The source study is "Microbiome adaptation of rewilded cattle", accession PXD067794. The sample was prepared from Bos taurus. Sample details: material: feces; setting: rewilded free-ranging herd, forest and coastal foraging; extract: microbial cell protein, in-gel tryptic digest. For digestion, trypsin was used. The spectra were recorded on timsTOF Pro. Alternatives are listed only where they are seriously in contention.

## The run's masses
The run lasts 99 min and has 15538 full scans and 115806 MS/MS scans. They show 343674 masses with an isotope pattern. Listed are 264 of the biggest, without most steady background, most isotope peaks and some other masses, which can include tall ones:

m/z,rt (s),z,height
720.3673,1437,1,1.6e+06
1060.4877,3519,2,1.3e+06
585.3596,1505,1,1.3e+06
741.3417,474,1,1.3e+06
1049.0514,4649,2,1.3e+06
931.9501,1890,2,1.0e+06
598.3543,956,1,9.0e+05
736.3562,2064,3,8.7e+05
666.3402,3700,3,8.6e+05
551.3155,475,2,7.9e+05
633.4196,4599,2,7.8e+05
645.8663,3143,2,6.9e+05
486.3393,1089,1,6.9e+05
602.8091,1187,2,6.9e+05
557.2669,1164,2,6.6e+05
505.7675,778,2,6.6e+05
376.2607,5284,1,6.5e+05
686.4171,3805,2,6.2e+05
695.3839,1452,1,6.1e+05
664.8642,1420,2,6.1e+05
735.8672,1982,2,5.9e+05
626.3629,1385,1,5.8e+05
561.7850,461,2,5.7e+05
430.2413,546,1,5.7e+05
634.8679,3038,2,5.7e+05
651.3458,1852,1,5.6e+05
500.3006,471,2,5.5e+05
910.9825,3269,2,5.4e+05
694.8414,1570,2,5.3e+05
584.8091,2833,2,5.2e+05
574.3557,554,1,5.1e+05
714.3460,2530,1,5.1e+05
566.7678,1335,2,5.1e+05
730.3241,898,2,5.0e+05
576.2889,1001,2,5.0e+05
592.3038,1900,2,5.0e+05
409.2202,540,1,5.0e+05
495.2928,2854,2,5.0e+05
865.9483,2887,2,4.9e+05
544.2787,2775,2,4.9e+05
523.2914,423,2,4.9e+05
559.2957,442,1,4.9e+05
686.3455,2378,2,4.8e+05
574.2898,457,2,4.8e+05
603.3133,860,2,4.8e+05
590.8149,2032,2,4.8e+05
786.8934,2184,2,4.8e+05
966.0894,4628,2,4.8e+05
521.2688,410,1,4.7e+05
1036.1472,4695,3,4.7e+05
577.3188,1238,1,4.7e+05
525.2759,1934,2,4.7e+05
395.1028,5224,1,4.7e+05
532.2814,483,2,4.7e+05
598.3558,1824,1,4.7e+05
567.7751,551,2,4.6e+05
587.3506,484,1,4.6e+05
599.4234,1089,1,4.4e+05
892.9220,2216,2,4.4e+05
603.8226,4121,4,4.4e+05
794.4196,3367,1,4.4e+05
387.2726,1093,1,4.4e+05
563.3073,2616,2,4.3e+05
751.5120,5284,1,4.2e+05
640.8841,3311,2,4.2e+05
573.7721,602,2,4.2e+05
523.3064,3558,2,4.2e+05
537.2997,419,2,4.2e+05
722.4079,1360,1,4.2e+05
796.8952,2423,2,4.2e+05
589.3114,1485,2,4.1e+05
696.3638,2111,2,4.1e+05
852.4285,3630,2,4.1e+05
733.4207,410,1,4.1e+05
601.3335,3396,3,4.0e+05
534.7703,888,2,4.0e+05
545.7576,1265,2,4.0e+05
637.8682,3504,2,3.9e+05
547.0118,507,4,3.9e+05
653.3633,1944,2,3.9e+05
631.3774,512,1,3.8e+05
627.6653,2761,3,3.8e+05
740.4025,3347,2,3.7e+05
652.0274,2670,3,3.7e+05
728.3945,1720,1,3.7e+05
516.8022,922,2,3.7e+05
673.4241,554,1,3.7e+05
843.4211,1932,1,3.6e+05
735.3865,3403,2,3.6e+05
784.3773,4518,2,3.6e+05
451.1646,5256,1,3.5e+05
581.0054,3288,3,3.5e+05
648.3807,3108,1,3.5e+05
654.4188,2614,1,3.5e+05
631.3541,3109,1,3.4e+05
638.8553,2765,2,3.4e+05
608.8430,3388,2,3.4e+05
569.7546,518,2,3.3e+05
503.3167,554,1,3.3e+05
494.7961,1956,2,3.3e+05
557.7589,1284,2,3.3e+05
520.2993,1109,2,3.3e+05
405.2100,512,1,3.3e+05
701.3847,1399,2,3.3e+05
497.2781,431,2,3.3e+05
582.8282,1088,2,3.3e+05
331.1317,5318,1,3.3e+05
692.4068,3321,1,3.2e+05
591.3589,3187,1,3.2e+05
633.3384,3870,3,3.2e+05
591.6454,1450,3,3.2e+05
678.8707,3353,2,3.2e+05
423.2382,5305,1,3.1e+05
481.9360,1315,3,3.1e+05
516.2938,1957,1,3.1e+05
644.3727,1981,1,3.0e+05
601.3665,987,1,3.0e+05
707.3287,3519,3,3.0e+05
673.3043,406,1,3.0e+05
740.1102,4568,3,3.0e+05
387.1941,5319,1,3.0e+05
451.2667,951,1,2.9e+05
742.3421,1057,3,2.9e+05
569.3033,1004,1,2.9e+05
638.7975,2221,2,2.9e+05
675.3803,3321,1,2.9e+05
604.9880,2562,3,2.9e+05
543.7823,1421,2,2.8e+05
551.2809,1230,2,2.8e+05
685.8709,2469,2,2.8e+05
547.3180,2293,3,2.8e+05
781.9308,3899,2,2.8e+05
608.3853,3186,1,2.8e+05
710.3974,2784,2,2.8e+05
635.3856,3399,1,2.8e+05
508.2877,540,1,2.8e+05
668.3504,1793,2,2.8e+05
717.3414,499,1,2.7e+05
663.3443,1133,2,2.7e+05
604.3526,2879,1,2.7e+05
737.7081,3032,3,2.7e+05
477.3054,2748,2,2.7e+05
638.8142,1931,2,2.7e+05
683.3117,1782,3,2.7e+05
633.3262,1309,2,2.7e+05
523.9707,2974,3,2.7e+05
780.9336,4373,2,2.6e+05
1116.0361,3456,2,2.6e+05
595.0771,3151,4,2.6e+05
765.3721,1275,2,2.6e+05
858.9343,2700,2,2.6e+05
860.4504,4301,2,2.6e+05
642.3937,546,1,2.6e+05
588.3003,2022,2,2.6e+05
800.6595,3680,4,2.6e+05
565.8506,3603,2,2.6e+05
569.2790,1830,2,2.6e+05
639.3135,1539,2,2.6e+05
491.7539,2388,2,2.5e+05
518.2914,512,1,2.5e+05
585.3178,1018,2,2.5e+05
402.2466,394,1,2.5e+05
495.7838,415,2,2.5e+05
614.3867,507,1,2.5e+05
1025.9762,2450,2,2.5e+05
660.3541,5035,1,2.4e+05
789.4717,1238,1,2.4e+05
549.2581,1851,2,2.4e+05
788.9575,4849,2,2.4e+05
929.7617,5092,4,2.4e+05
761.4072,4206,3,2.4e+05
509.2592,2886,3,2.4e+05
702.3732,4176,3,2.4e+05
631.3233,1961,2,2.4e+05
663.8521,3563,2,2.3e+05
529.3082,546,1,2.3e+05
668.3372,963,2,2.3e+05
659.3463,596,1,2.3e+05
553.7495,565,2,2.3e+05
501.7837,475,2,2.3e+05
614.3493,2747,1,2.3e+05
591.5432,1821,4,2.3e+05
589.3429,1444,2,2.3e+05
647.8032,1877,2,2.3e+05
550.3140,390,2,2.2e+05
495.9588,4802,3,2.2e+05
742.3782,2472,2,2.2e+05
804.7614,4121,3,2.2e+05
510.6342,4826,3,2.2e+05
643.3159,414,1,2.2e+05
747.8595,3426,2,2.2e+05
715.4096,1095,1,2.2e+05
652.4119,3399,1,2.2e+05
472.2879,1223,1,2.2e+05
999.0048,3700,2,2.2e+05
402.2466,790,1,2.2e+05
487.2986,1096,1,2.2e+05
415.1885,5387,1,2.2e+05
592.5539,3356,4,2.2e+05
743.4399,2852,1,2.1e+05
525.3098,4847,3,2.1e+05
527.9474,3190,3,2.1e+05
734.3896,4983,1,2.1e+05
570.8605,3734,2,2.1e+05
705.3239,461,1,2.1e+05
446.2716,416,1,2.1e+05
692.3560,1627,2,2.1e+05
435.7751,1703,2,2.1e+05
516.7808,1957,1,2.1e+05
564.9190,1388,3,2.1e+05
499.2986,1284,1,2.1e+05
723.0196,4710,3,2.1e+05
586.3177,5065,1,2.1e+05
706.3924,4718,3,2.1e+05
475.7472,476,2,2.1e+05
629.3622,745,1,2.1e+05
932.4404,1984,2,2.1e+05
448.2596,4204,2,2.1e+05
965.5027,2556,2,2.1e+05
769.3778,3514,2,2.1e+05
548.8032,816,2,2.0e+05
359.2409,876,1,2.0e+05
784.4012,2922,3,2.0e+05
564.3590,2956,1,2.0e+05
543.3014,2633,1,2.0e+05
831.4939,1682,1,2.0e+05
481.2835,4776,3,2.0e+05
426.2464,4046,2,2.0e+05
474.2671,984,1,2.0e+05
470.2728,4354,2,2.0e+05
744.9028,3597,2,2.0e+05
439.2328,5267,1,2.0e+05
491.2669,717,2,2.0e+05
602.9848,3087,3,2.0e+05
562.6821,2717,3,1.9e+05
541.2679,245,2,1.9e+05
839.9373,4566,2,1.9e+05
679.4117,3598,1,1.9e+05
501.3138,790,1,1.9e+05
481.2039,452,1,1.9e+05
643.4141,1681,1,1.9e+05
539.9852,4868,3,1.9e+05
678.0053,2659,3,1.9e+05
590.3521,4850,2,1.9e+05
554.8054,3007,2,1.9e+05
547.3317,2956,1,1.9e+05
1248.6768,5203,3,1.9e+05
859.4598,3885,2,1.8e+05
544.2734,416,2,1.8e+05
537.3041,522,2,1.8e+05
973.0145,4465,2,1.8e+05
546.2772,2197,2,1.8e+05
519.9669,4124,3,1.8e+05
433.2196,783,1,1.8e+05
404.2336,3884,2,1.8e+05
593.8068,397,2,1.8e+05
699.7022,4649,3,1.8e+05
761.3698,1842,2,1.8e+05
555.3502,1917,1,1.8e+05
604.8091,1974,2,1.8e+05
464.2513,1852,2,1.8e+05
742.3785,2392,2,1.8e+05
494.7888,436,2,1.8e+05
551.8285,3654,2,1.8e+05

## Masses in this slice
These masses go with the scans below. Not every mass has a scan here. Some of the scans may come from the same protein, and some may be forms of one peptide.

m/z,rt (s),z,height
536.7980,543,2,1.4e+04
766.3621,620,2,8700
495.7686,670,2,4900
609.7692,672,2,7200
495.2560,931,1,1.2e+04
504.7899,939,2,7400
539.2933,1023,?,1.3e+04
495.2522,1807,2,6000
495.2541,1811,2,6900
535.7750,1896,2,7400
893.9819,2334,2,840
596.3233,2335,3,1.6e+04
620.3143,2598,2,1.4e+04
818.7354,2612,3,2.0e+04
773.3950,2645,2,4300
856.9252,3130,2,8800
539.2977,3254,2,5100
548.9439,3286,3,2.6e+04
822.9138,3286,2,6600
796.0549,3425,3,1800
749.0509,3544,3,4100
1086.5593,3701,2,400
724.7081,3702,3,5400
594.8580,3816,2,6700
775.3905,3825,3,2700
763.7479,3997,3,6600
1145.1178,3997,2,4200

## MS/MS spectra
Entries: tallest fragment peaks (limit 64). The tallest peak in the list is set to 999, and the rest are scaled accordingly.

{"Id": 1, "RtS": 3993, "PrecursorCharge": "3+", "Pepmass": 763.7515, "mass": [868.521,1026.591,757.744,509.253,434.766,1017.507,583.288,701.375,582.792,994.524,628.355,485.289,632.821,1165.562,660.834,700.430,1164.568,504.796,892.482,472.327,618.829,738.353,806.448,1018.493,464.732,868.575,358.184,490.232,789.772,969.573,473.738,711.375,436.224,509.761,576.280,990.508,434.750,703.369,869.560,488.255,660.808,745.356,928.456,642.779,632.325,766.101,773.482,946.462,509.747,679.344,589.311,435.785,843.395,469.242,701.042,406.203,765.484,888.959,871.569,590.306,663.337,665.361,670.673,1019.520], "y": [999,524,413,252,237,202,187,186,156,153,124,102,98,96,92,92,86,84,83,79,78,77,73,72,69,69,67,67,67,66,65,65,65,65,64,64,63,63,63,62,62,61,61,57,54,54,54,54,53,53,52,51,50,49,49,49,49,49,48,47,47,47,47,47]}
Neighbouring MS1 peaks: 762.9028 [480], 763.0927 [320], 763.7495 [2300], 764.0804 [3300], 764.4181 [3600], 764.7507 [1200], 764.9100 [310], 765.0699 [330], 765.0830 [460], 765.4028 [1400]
Shortlist:
* AVIGM(ox)TAGATGAFVGTPAEVALIR (fairly high)
Protein: Mitochondrial 2-oxoglutarate/malate carrier protein (SLC25A11, P22292)
Annotation: y8^2 = 434.766, y4 = 472.327, y9^2 = 485.289, b5 = 488.255, y10-18^2 = 504.796, b6 = 589.311, y12-17^2 = 628.355, y6 = 700.430, parent-18^3 = 757.744, y17-18^2 = 806.448, y8 = 868.521, y19-18^2 = 892.482, b11-18 = 928.456, b11 = 946.462, y9 = 969.573, y21-18^2 = 994.524, b12 = 1017.507, y10 = 1026.591, b13 = 1164.568, b13+i = 1165.562

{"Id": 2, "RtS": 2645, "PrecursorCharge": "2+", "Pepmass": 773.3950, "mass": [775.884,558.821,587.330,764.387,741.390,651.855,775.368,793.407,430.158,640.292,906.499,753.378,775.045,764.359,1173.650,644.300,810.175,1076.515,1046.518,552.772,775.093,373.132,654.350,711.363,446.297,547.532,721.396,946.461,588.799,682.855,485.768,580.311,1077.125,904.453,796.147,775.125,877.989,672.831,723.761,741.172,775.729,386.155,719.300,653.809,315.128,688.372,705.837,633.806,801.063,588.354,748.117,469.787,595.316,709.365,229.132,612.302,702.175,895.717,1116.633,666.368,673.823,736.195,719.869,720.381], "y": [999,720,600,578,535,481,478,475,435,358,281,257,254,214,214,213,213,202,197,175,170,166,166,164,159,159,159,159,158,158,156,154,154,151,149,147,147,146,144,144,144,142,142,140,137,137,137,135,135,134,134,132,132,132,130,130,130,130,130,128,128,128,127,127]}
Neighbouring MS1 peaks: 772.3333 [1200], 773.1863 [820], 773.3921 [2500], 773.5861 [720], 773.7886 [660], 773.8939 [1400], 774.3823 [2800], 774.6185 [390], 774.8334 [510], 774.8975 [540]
Shortlist:
* GGEEGPILM(ox)AETVVK (fairly high)
Protein: Unconventional myosin-Ia (MYO1A, P10568)
Annotation: b4 = 373.132, b5 = 430.158, y4 = 446.297, y10^2 = 558.821, y11^2 = 587.330, a7 = 612.302, b7 = 640.292, y12^2 = 651.855, parent-64^2 = 741.390, b8 = 753.378, parent-18^2 = 764.387, y7 = 793.407, y8 = 906.499, y10 = 1116.633, y11 = 1173.650

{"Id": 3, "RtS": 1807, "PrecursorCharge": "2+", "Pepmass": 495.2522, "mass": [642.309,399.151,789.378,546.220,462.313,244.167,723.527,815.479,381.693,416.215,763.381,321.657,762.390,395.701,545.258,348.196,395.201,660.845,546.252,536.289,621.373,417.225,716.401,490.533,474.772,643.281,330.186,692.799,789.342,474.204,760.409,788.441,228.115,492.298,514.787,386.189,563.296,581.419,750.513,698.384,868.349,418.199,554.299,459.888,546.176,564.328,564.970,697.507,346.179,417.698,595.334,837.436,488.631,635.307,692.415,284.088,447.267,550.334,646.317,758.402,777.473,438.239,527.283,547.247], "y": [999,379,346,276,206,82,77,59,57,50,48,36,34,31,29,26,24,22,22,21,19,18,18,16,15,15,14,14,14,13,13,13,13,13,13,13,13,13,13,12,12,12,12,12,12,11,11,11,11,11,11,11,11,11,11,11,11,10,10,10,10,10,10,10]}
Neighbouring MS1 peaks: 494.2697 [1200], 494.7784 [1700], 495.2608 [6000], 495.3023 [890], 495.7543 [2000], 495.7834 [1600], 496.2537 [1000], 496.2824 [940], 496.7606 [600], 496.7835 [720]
Shortlist:
* SLFPEGDPK (high)
Protein: Unconventional myosin-Ia (MYO1A, P10568)
Annotation: y2 = 244.167, y6^2 = 321.657, b3-18 = 330.186, b3 = 348.196, y7-18^2 = 386.189, int PEGD = 399.151, y4 = 416.215, y5 = 545.258, y6 = 642.309, y7 = 789.378

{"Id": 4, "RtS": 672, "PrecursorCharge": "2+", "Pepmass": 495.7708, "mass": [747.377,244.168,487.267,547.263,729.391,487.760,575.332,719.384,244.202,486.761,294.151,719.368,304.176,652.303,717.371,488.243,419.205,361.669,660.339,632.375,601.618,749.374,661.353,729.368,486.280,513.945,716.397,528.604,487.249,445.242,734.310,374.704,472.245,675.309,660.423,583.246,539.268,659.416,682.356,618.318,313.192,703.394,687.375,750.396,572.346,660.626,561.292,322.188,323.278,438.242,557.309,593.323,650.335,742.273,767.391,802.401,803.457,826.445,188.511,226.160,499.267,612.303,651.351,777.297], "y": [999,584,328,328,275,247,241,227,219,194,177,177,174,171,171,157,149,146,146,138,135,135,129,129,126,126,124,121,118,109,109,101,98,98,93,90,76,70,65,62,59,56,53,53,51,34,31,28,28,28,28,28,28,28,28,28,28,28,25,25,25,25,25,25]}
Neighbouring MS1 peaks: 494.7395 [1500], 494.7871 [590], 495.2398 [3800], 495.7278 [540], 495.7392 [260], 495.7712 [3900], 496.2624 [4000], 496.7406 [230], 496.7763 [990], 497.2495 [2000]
Shortlist:
* FRDQLSPK (high)
Protein: Unconventional myosin-Ia (MYO1A, P10568)
Annotation: y2 = 244.168, b2 = 304.176, y3-18 = 313.192, b3 = 419.205, parent-18^2 = 486.761, parent-17^2 = 487.267, b4 = 547.263, y5 = 572.346, b5 = 660.339, y6 = 687.375, a6 = 719.384, b6-18 = 729.368, b6 = 747.377, y7-17 = 826.445

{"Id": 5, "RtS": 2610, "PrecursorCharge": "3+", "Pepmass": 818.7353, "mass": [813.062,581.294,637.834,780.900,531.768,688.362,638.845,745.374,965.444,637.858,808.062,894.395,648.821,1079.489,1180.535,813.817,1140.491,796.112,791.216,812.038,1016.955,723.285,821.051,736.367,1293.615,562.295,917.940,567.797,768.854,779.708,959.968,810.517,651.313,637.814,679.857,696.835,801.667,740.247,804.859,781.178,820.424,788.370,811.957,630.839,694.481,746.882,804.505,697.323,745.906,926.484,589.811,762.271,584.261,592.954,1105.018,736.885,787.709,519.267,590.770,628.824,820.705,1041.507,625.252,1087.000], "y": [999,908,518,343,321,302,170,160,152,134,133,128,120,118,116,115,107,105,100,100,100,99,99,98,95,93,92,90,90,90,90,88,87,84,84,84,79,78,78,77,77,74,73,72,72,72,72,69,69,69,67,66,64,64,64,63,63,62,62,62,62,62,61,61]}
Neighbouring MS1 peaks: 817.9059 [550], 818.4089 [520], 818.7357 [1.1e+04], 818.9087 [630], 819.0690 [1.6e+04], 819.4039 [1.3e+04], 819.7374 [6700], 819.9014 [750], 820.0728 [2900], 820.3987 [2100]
Shortlist:
* (pyro)-QGQPIRFDHVITNANENYQAR (fairly high)
Protein: Complement C1q subcomponent subunit B (C1QB, Q2KIV9)
Annotation: y4-18 = 519.267, b9^2 = 531.768, b10^2 = 581.294, y10^2 = 590.770, b11-18^2 = 628.824, b11^2 = 637.834, y5 = 651.313, b12-17^2 = 679.857, b12^2 = 688.362, y12^2 = 696.835, b13-18^2 = 736.367, b13^2 = 745.374, b14^2 = 780.900, parent-17^3 = 813.062, y7 = 894.395, y8 = 965.444, y9 = 1079.489, b19^2 = 1105.018, y10 = 1180.535, y11 = 1293.615

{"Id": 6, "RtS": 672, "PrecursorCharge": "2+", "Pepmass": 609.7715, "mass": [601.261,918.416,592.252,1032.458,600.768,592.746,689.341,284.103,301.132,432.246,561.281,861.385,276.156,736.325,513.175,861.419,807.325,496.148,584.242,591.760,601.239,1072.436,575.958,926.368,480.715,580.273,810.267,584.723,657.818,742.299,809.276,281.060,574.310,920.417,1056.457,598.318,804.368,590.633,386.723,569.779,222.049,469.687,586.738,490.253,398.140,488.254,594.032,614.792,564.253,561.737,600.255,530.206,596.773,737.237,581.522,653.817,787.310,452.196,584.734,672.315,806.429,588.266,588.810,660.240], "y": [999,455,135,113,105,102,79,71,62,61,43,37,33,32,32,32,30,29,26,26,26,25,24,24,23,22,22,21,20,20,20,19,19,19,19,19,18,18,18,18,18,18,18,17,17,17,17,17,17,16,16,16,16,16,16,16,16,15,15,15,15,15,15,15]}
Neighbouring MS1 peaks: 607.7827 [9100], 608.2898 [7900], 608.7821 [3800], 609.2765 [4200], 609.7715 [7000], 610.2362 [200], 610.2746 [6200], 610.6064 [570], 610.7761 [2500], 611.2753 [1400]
Shortlist:
* WNGGDQEGVEK (high)
Protein: Unconventional myosin-Ia (MYO1A, P10568)
Annotation: y2 = 276.156, b2-17 = 284.103, b2 = 301.132, b4-17 = 398.140, y4 = 432.246, b5-17 = 513.175, b5 = 530.206, y5 = 561.281, parent-18^2 = 600.768, parent-17^2 = 601.261, y6-17 = 672.315, y6 = 689.341, b7 = 787.310, y7 = 804.368, y8 = 861.385, y9 = 918.416, b9-17 = 926.368, y10 = 1032.458, b10 = 1072.436

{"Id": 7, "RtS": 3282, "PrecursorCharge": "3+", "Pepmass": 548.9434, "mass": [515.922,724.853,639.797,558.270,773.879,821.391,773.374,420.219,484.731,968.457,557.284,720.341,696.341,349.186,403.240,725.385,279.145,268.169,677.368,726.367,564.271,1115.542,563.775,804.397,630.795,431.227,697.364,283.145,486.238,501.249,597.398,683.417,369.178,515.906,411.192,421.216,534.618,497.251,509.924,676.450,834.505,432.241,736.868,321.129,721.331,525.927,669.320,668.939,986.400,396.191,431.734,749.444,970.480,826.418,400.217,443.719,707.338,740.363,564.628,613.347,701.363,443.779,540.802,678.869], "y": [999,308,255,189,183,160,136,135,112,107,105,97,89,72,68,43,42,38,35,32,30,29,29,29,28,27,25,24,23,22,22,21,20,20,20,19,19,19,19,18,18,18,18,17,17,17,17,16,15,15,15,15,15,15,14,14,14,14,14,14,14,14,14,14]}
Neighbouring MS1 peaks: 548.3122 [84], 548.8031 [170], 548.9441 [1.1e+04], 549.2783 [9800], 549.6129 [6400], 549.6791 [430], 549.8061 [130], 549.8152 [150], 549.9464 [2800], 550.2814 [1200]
Shortlist:
* VPGLYFFTYHASSR (high)
Protein: Complement C1q subcomponent subunit B (C1QB, Q2KIV9)
Annotation: y5^2 = 279.145, y3 = 349.186, int FFT = 396.191, y7^2 = 411.192, y4 = 420.219, int PGLY = 431.227, y8^2 = 484.731, y13^3 = 515.922, y5 = 557.284, y9^2 = 558.270, y10-18^2 = 630.795, y10^2 = 639.797, b6 = 677.368, y11^2 = 696.341, y6 = 720.341, y12^2 = 724.853, y13^2 = 773.374, y13^2+i = 773.879, y7 = 821.391, y8 = 968.457, y9 = 1115.542

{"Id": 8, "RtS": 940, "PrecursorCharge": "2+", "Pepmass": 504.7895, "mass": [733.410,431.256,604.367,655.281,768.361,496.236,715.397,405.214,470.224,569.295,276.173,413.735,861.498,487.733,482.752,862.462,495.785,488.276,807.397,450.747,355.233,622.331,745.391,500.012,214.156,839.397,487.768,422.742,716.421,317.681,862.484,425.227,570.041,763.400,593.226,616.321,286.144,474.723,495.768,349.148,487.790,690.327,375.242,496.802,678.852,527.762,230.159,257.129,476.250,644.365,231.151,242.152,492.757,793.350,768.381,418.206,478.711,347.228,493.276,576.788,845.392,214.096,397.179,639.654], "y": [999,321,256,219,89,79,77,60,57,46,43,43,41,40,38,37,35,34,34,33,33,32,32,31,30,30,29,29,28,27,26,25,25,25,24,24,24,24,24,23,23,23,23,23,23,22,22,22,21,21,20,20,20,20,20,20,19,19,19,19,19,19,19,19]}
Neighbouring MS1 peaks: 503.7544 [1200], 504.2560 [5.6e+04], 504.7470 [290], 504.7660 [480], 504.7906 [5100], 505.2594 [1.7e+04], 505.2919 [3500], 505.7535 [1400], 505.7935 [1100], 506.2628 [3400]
Shortlist:
* FKEGSLTVK (high)
Protein: Unconventional myosin-Ia (MYO1A, P10568)
Annotation: b2 = 276.173, y3 = 347.228, b3 = 405.214, y8-17^2 = 422.742, y8^2 = 431.256, parent-18^2 = 495.785, y6 = 604.367, y7-18 = 715.397, y7 = 733.410, b7-18 = 745.391, b7 = 763.400, y8 = 861.498, b8 = 862.462

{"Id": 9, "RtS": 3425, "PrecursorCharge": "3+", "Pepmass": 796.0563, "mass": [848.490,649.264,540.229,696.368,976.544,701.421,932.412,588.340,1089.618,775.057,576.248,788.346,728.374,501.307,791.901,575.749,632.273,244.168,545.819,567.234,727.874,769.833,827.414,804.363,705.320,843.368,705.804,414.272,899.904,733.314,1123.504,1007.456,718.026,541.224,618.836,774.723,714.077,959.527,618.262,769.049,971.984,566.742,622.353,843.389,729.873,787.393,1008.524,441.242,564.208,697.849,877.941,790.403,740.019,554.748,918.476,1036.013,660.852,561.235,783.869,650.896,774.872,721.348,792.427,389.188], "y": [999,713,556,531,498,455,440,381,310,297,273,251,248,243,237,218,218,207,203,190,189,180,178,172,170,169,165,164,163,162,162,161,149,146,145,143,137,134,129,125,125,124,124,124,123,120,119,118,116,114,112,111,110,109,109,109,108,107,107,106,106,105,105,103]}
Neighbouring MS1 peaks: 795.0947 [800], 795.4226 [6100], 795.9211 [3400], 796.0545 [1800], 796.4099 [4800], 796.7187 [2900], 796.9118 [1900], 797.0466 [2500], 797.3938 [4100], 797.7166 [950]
Shortlist:
* VAM(ox)QDATAQMAM(diox)LQFISSGLPK (low)
* VAM(ox)QDATAQM(diox)AMLQFISSGLPK (very low)
Localization is not certain.
Protein: Aconitate hydratase, mitochondrial (ACO2, P20004)
Annotation (first sequence): y2 = 244.168, y4 = 414.272, y5 = 501.307, b5 = 561.235, y6 = 588.340, b6 = 632.273, y7 = 701.421, a7 = 705.320, y13^2 = 727.874, y13^2+i = 728.374, b7 = 733.314, parent-64^3 = 774.723, parent-64^3+i = 775.057, y14^2 = 791.901, b8 = 804.363, y15^2 = 827.414, y8 = 848.490, y16^2 = 877.941, b9 = 932.412, y9-17 = 959.527, y9 = 976.544, y10 = 1089.618

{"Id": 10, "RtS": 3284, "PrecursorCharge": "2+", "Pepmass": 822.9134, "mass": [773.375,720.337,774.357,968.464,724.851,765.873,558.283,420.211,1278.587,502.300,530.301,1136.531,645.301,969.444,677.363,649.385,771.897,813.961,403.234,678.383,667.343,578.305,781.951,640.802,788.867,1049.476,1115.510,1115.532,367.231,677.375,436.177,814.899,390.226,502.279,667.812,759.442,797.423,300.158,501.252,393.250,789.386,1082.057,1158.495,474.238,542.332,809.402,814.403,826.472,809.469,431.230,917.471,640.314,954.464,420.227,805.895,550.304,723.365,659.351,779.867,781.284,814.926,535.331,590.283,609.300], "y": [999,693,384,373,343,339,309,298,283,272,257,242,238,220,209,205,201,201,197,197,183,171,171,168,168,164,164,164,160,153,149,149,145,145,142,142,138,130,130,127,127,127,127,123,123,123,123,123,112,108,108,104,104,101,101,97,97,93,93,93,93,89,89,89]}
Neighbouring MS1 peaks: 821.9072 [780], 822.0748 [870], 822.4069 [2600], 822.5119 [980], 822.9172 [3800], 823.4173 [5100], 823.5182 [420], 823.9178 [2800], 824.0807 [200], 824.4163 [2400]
Same neutral mass as scan 7, in a different charge state and at about the same time. Recurring here: scan 7's b6, y4, y6, y8, y9, y12^2 and y13^2.
Shortlist:
* VPGLYFFTYHASSR (high)
Protein: Complement C1q subcomponent subunit B (C1QB, Q2KIV9)
Annotation: b4 = 367.231, y4 = 420.227, int PGLY = 431.230, a5 = 502.300, b5 = 530.301, b6-18 = 659.351, b6 = 677.363, y6 = 720.337, y12^2 = 724.851, y13^2 = 773.375, parent-17^2 = 814.403, parent-17^2+i = 814.899, y8 = 968.464, y9 = 1115.532, y10 = 1278.587

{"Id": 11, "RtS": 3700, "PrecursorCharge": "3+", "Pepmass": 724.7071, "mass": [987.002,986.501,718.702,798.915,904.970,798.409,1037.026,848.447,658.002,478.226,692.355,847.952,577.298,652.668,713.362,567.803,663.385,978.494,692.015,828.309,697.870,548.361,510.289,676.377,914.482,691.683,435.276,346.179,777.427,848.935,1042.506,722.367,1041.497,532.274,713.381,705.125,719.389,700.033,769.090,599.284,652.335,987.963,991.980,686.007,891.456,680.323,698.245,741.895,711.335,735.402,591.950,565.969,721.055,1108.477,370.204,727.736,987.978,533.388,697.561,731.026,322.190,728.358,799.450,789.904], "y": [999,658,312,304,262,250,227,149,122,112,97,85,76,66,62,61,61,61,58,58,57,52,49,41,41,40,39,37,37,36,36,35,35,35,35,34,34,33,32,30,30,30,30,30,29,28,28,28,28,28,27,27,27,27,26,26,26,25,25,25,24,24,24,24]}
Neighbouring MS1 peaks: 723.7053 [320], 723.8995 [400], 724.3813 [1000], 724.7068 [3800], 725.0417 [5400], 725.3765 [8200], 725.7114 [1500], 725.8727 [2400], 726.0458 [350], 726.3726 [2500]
Shortlist:
* VTYNVNSFIDKNNDLLFR (high)
Protein: Unconventional myosin-Ia (MYO1A, P10568)
Annotation: y2 = 322.190, b3-18 = 346.179, y3 = 435.276, b4 = 478.226, y8^2 = 510.289, y4 = 548.361, y9^2 = 567.803, b5 = 577.298, y16^3 = 658.002, y5 = 663.385, y17^3 = 691.683, y17^3+i = 692.015, y17^3+2i = 692.355, y11^2 = 697.870, parent-18^3 = 718.702, y6 = 777.427, y13-17^2 = 789.904, y13^2 = 798.409, y13^2+i = 798.915, y14^2 = 847.952, y14^2+i = 848.447, y7 = 891.456, y15^2 = 904.970, y16^2 = 986.501, y16^2+i = 987.002, y17^2 = 1037.026

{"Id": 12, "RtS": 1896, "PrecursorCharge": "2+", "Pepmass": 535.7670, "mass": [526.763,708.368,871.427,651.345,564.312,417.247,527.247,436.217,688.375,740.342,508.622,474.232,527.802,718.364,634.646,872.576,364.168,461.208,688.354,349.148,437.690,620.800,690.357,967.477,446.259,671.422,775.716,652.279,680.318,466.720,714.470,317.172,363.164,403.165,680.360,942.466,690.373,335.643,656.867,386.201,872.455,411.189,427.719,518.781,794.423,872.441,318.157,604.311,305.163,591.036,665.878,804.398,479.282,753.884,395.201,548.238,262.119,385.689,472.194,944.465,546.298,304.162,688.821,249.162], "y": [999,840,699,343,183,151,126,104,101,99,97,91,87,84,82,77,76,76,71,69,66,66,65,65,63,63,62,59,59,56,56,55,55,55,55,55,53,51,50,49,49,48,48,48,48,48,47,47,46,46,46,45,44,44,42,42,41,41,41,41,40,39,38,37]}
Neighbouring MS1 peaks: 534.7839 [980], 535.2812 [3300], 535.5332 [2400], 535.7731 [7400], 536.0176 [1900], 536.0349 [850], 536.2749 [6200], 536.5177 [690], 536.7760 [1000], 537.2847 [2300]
Shortlist:
* QAYGSFLER (high)
Protein: Unconventional myosin-Ia (MYO1A, P10568)
Annotation: y2 = 304.162, y5-18^2 = 317.172, b3 = 363.164, b4-17 = 403.165, y3 = 417.247, y7^2 = 436.217, parent-18^2 = 526.763, parent-17^2 = 527.247, y4-18 = 546.298, y4 = 564.312, y5 = 651.345, y6-18 = 690.357, y6 = 708.368, y7 = 871.427, y8 = 942.466

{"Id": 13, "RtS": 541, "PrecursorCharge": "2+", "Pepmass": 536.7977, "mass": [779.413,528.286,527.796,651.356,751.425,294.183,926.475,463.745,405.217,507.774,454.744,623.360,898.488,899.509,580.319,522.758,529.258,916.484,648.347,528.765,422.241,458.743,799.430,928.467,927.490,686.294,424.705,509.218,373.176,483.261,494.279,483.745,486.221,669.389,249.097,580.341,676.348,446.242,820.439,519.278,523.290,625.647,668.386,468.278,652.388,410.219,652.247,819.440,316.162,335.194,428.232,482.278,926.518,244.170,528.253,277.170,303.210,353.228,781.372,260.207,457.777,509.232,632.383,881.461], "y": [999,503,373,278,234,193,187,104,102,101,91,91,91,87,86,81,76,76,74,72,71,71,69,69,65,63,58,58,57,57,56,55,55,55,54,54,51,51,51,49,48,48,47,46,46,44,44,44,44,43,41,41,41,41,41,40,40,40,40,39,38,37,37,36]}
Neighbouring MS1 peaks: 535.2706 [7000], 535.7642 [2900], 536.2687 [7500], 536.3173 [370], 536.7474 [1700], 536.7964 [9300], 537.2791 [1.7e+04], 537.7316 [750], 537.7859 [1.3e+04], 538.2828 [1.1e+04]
Shortlist:
* RPPTAGAQFK (high)
Protein: Unconventional myosin-Ia (MYO1A, P10568)
Annotation: y2 = 294.183, y3-17 = 405.217, y8^2 = 410.219, y3 = 422.241, b9-18^2 = 454.744, y9^2 = 458.743, b9^2 = 463.745, b5 = 523.290, parent-18^2 = 527.796, parent-17^2 = 528.286, b6 = 580.319, a7 = 623.360, b7 = 651.356, b8 = 779.413, y8 = 819.440, y9-18 = 898.488, y9 = 916.484, b9 = 926.475

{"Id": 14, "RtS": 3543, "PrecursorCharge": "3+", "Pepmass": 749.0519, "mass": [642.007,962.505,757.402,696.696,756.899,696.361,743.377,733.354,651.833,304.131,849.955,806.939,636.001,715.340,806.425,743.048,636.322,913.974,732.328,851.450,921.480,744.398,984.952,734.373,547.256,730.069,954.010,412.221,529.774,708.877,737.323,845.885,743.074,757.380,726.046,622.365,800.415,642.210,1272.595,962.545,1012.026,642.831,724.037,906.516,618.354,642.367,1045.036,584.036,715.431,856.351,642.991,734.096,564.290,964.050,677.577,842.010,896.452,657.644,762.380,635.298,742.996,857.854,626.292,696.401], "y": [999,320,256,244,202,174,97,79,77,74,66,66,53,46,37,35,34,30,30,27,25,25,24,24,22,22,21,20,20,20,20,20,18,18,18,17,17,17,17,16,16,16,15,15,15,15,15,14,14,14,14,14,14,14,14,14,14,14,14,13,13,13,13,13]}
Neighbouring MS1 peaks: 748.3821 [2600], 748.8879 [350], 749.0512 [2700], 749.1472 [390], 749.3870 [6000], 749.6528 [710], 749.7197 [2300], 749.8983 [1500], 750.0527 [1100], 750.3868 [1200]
Shortlist:
* ASYPQSVPIPFHGDYIGLQR (fairly high)
Protein: Unconventional myosin-Ia (MYO1A, P10568)
Annotation: b3-18 = 304.131, int PQSV = 412.221, y9^2 = 529.774, b5 = 547.256, y17^3 = 642.007, y11-18^2 = 642.831, y11^2 = 651.833, y18^3 = 696.361, y18^3+i = 696.696, b7-18 = 715.340, b7 = 733.354, parent-18^3 = 743.048, parent-17^3 = 743.377, y13^2 = 756.899, y13^2+i = 757.402, y14^2 = 806.425, y15^2 = 849.955, y16^2 = 913.974, y8 = 921.480, y17-17^2 = 954.010, y17^2 = 962.505

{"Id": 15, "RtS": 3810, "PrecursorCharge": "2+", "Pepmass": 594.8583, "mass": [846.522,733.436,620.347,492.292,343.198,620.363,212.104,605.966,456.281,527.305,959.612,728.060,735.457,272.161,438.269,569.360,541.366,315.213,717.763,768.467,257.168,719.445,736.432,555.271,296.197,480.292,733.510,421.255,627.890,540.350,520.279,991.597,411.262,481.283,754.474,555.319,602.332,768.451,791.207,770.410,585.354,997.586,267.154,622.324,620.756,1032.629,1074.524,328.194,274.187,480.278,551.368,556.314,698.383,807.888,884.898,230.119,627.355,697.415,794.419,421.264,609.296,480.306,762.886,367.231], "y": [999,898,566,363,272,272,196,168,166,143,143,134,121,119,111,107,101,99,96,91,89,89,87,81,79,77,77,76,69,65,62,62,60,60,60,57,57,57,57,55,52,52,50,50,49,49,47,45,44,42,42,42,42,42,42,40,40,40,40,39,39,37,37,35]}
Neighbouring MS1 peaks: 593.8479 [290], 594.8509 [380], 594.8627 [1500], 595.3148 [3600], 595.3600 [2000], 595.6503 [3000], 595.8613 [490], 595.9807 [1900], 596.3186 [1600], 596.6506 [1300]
Shortlist:
* ASALLIQAFVR (high)
Protein: Unconventional myosin-Ia (MYO1A, P10568)
Annotation: b3-18 = 212.104, int SAL = 272.161, y2 = 274.187, b4 = 343.198, y3 = 421.255, b5-18 = 438.269, b5 = 456.281, y8^2 = 480.306, y4 = 492.292, b6 = 569.360, y5 = 620.347, b7 = 697.415, y6 = 733.436, b8 = 768.467, y7 = 846.522, y8 = 959.612, b10-17 = 997.586

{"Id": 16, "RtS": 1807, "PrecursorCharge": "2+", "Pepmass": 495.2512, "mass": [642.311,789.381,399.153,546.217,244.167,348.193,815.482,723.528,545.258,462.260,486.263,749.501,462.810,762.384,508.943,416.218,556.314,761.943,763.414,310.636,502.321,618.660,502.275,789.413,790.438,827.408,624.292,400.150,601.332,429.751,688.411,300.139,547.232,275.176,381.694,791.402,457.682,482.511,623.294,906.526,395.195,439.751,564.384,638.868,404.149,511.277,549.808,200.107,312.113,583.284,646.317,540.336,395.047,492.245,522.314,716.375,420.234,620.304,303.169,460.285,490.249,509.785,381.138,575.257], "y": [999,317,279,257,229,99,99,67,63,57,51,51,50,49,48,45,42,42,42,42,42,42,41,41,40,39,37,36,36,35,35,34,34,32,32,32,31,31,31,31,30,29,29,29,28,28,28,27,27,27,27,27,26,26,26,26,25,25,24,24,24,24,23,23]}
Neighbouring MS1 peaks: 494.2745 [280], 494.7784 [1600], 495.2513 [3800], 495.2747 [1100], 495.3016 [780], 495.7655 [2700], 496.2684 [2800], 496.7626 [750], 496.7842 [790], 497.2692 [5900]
The same precursor as scan 3 and at about the same time. Recurring here: scan 3's b3, y2, y4, y5, y6 and y7.
Shortlist:
* SLFPEGDPK (high)
Protein: Unconventional myosin-Ia (MYO1A, P10568)
Annotation: y2 = 244.167, b3 = 348.193, y7^2 = 395.195, int PEGD = 399.153, y4 = 416.218, y5 = 545.258, y6 = 642.311, y7 = 789.381

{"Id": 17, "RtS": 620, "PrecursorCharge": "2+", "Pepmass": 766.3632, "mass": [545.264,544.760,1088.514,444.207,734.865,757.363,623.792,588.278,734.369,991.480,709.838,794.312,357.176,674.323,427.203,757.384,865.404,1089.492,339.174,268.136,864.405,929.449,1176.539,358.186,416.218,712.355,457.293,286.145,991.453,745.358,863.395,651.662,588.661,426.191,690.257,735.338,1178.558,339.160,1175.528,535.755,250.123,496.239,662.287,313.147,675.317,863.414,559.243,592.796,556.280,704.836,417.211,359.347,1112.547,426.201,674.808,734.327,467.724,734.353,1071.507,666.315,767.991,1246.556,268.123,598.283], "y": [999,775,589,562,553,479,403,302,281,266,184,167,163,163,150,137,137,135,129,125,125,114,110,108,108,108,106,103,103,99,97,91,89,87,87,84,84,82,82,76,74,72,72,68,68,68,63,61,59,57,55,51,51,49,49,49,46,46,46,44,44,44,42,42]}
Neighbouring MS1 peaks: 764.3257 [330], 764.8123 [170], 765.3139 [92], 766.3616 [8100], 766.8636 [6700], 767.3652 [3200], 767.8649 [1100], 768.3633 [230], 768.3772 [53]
Shortlist:
* (ac)-AATASPGASGM(ox)DGKPR (high)
Protein: Mitochondrial 2-oxoglutarate/malate carrier protein (SLC25A11, P22292)
Annotation: b3 = 286.145, b4-18 = 339.160, b4 = 357.176, b5-18 = 426.201, b5 = 444.207, y4 = 457.293, y9^2 = 467.724, y10^2 = 496.239, y11-18^2 = 535.755, y11^2 = 544.760, y11^2+i = 545.264, y12-64^2 = 556.280, y12^2 = 588.278, b7 = 598.283, y13^2 = 623.792, y14^2 = 674.323, y15^2 = 709.838, parent-18^2 = 757.363, y8 = 863.395, y10 = 991.453, y11-17 = 1071.507, y11 = 1088.514, y12 = 1175.528, y12+i = 1176.539

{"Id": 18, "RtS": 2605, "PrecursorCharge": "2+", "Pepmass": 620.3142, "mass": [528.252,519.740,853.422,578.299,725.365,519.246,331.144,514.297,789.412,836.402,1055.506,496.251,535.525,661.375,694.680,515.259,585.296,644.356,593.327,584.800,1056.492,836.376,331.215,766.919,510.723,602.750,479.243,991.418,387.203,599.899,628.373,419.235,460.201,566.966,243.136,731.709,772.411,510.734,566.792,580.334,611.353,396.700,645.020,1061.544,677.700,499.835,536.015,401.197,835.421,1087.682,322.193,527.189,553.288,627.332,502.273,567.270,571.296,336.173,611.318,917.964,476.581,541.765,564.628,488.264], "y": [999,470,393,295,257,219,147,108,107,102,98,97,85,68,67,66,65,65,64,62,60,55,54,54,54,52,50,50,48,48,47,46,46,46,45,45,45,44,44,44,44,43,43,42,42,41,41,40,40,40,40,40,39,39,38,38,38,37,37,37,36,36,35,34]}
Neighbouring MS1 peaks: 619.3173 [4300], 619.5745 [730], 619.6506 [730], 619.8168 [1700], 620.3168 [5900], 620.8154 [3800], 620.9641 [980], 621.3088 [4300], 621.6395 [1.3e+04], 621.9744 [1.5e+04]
Shortlist:
* ALW(ox)QFNGM(ox)IK (fairly high)
Protein: Phospholipase A2 (PLA2G1B, P00593)
Annotation: b3 = 387.203, y8-64^2 = 496.251, y5-64 = 514.297, b4 = 515.259, y8-17^2 = 519.740, y8^2 = 528.252, y5 = 578.299, y9^2 = 584.800, parent-18^2 = 611.318, y6 = 725.365, y7-17 = 836.402, y7 = 853.422, y8 = 1055.506

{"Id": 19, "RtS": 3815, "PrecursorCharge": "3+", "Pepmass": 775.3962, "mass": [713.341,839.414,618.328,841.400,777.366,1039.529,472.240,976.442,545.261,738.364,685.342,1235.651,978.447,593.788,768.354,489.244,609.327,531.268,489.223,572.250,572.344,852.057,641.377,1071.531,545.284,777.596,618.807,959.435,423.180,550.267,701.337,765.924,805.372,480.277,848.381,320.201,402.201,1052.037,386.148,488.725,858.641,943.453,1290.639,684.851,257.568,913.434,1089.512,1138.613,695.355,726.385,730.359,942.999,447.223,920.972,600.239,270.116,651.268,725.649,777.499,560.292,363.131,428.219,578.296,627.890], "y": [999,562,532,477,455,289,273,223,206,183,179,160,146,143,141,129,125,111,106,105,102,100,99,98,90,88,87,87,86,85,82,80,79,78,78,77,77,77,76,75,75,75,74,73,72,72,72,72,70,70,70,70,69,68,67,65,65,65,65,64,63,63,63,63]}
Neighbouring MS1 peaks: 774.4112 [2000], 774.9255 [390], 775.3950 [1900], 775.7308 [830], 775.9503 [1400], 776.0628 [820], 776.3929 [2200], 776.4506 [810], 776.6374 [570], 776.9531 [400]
Shortlist:
* ATLDATQM(ox)QLPVTVTEEFSVK (high)
Protein: Unconventional myosin-Ia (MYO1A, P10568)
Annotation: b5 = 472.240, y4 = 480.277, y5 = 609.327, y11^2 = 618.328, b7 = 701.337, y6 = 738.364, y7 = 839.414, b8 = 848.381, b9 = 976.442, y9 = 1039.529, b10 = 1089.512, y10 = 1138.613, y11 = 1235.651

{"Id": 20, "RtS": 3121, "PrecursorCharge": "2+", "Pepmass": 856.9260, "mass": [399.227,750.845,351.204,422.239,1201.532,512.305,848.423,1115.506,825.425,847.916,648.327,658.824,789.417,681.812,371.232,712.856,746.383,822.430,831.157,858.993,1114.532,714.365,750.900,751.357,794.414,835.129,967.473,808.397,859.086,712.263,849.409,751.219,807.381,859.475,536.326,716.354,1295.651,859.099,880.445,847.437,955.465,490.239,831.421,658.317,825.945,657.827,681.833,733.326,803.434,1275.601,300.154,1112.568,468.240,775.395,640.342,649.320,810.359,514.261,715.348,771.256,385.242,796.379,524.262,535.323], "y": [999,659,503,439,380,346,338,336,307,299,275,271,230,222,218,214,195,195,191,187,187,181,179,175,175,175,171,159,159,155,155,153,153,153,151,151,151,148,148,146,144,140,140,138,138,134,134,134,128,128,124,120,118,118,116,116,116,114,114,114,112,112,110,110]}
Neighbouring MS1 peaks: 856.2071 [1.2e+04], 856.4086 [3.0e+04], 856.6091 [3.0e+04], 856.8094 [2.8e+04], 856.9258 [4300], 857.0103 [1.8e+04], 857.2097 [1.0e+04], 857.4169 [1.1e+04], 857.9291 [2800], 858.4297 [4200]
Shortlist:
* VLGELSM(ox)SSEELAFGK (high)
Protein: Unconventional myosin-Ia (MYO1A, P10568)
Annotation: int LGE = 300.154, y3 = 351.204, b4 = 399.227, y4 = 422.239, b5 = 512.305, y5 = 535.323, y12^2 = 657.827, b7 = 746.383, y14^2 = 750.845, y7-18 = 775.395, y15^2 = 807.381, parent-18^2 = 847.916, parent-17^2 = 848.423, y8 = 880.445, y9 = 967.473, b11-64 = 1114.532, y11 = 1201.532

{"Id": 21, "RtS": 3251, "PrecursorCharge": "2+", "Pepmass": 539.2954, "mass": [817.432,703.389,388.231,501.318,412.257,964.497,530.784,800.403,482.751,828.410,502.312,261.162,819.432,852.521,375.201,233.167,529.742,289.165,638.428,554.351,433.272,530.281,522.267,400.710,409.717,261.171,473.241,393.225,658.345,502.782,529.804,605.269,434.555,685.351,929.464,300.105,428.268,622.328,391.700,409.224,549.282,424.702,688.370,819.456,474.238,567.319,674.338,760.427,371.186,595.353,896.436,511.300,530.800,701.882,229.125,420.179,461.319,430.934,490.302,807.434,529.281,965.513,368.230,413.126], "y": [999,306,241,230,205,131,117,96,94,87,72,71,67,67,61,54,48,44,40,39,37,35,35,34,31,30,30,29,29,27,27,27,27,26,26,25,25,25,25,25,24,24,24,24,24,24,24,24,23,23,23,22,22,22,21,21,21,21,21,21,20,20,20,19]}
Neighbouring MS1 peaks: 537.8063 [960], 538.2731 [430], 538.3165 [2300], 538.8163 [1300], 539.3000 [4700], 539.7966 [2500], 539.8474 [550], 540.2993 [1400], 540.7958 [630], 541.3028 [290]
Shortlist:
* LFNW(ox)LVNR (fairly high)
Protein: Unconventional myosin-Ia (MYO1A, P10568)
Annotation: a2 = 233.167, b2 = 261.162, y2 = 289.165, b3 = 375.201, y3 = 388.231, y6-17^2 = 400.710, y6^2 = 409.224, y7-17^2 = 474.238, y7^2 = 482.751, y4 = 501.318, int NW(ox)LV = 529.281, parent-18^2 = 530.281, parent-17^2 = 530.784, y5 = 703.389, y6-17 = 800.403, y6 = 817.432, y7 = 964.497

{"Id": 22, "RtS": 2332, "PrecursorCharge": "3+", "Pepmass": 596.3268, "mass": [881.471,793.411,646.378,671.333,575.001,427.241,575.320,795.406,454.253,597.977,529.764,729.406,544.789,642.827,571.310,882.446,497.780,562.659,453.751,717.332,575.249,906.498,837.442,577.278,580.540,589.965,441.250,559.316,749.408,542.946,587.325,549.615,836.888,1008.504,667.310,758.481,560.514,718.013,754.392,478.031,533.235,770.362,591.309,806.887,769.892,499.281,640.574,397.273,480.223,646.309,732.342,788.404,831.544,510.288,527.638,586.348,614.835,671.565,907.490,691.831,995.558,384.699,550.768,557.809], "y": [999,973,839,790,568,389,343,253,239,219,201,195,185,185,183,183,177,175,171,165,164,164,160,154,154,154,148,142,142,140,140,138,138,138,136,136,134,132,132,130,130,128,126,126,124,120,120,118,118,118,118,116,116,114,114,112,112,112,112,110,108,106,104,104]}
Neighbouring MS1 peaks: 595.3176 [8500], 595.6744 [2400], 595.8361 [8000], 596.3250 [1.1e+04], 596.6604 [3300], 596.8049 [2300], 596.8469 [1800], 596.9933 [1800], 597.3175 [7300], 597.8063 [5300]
Relative to scan 2, this peptide measures about 241.18 Da heavier. Recurring here: scan 2's y7, y8 and y11^2. Moved by the same mass: that scan's b5 to 671.333 (b7 here), b7 to 881.471 (b9 here).
Shortlist:
* LKGGEEGPILM(ox)AETVVK (fairly high)
Protein: Unconventional myosin-Ia (MYO1A, P10568)
Annotation: b8^2 = 384.699, y8^2 = 453.751, b10^2 = 497.780, y9^2 = 510.288, b11^2 = 571.310, y11^2 = 587.325, y6 = 646.378, b7 = 671.333, y7 = 793.411, y16^2 = 837.442, b9 = 881.471, y8 = 906.498

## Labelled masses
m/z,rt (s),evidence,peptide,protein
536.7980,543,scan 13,RPPTAGAQFK,MYO1A
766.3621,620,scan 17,(ac)-AATASPGASGM(ox)DGKPR,SLC25A11
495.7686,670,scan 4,FRDQLSPK,MYO1A
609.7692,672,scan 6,WNGGDQEGVEK,MYO1A
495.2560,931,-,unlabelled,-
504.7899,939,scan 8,FKEGSLTVK,MYO1A
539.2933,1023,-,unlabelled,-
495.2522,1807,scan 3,SLFPEGDPK,MYO1A
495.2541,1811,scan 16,SLFPEGDPK,MYO1A
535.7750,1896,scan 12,QAYGSFLER,MYO1A
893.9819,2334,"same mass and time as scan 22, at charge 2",LKGGEEGPILM(ox)AETVVK,MYO1A
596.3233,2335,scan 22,LKGGEEGPILM(ox)AETVVK,MYO1A
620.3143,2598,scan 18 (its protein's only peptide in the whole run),ALW(ox)QFNGM(ox)IK,PLA2G1B (rests on one peptide)
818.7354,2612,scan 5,(pyro)-QGQPIRFDHVITNANENYQAR,C1QB
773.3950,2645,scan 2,GGEEGPILM(ox)AETVVK,MYO1A
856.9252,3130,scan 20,VLGELSM(ox)SSEELAFGK,MYO1A
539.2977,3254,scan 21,LFNW(ox)LVNR,MYO1A
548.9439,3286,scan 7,VPGLYFFTYHASSR,C1QB
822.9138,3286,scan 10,VPGLYFFTYHASSR,C1QB
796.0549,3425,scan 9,VAM(ox)QDATAQMAM(diox)LQFISSGLPK (site uncertain),ACO2
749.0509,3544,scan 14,ASYPQSVPIPFHGDYIGLQR,MYO1A
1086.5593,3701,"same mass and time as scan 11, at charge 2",VTYNVNSFIDKNNDLLFR,MYO1A
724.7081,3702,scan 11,VTYNVNSFIDKNNDLLFR,MYO1A
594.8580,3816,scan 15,ASALLIQAFVR,MYO1A
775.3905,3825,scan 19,ATLDATQM(ox)QLPVTVTEEFSVK,MYO1A
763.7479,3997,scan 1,AVIGM(ox)TAGATGAFVGTPAEVALIR,SLC25A11
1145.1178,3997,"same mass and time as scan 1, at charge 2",AVIGM(ox)TAGATGAFVGTPAEVALIR,SLC25A11

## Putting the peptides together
- Scans 1 and 17: 2 peptides of Mitochondrial 2-oxoglutarate/malate carrier protein (SLC25A11, P22292). These scans cover residues 2-17 and 123-146 of its 314 residues.
- Scans 2, 3, 4, 6, 8, 11, 12, 13, 14, 15, 16, 19, 20, 21 and 22: 14 peptides of Unconventional myosin-Ia (MYO1A, P10568). These scans cover residues 353-360, 512-529, 545-553, 559-568, 629-637, 649-675, 745-755, 832-839, 859-878, 885-901 and 986-1015 of its 1043 residues.
- Scans 5, 7 and 10: 2 peptides of Complement C1q subcomponent subunit B (C1QB, Q2KIV9). These scans cover residues 130-150 and 158-171 of its 247 residues.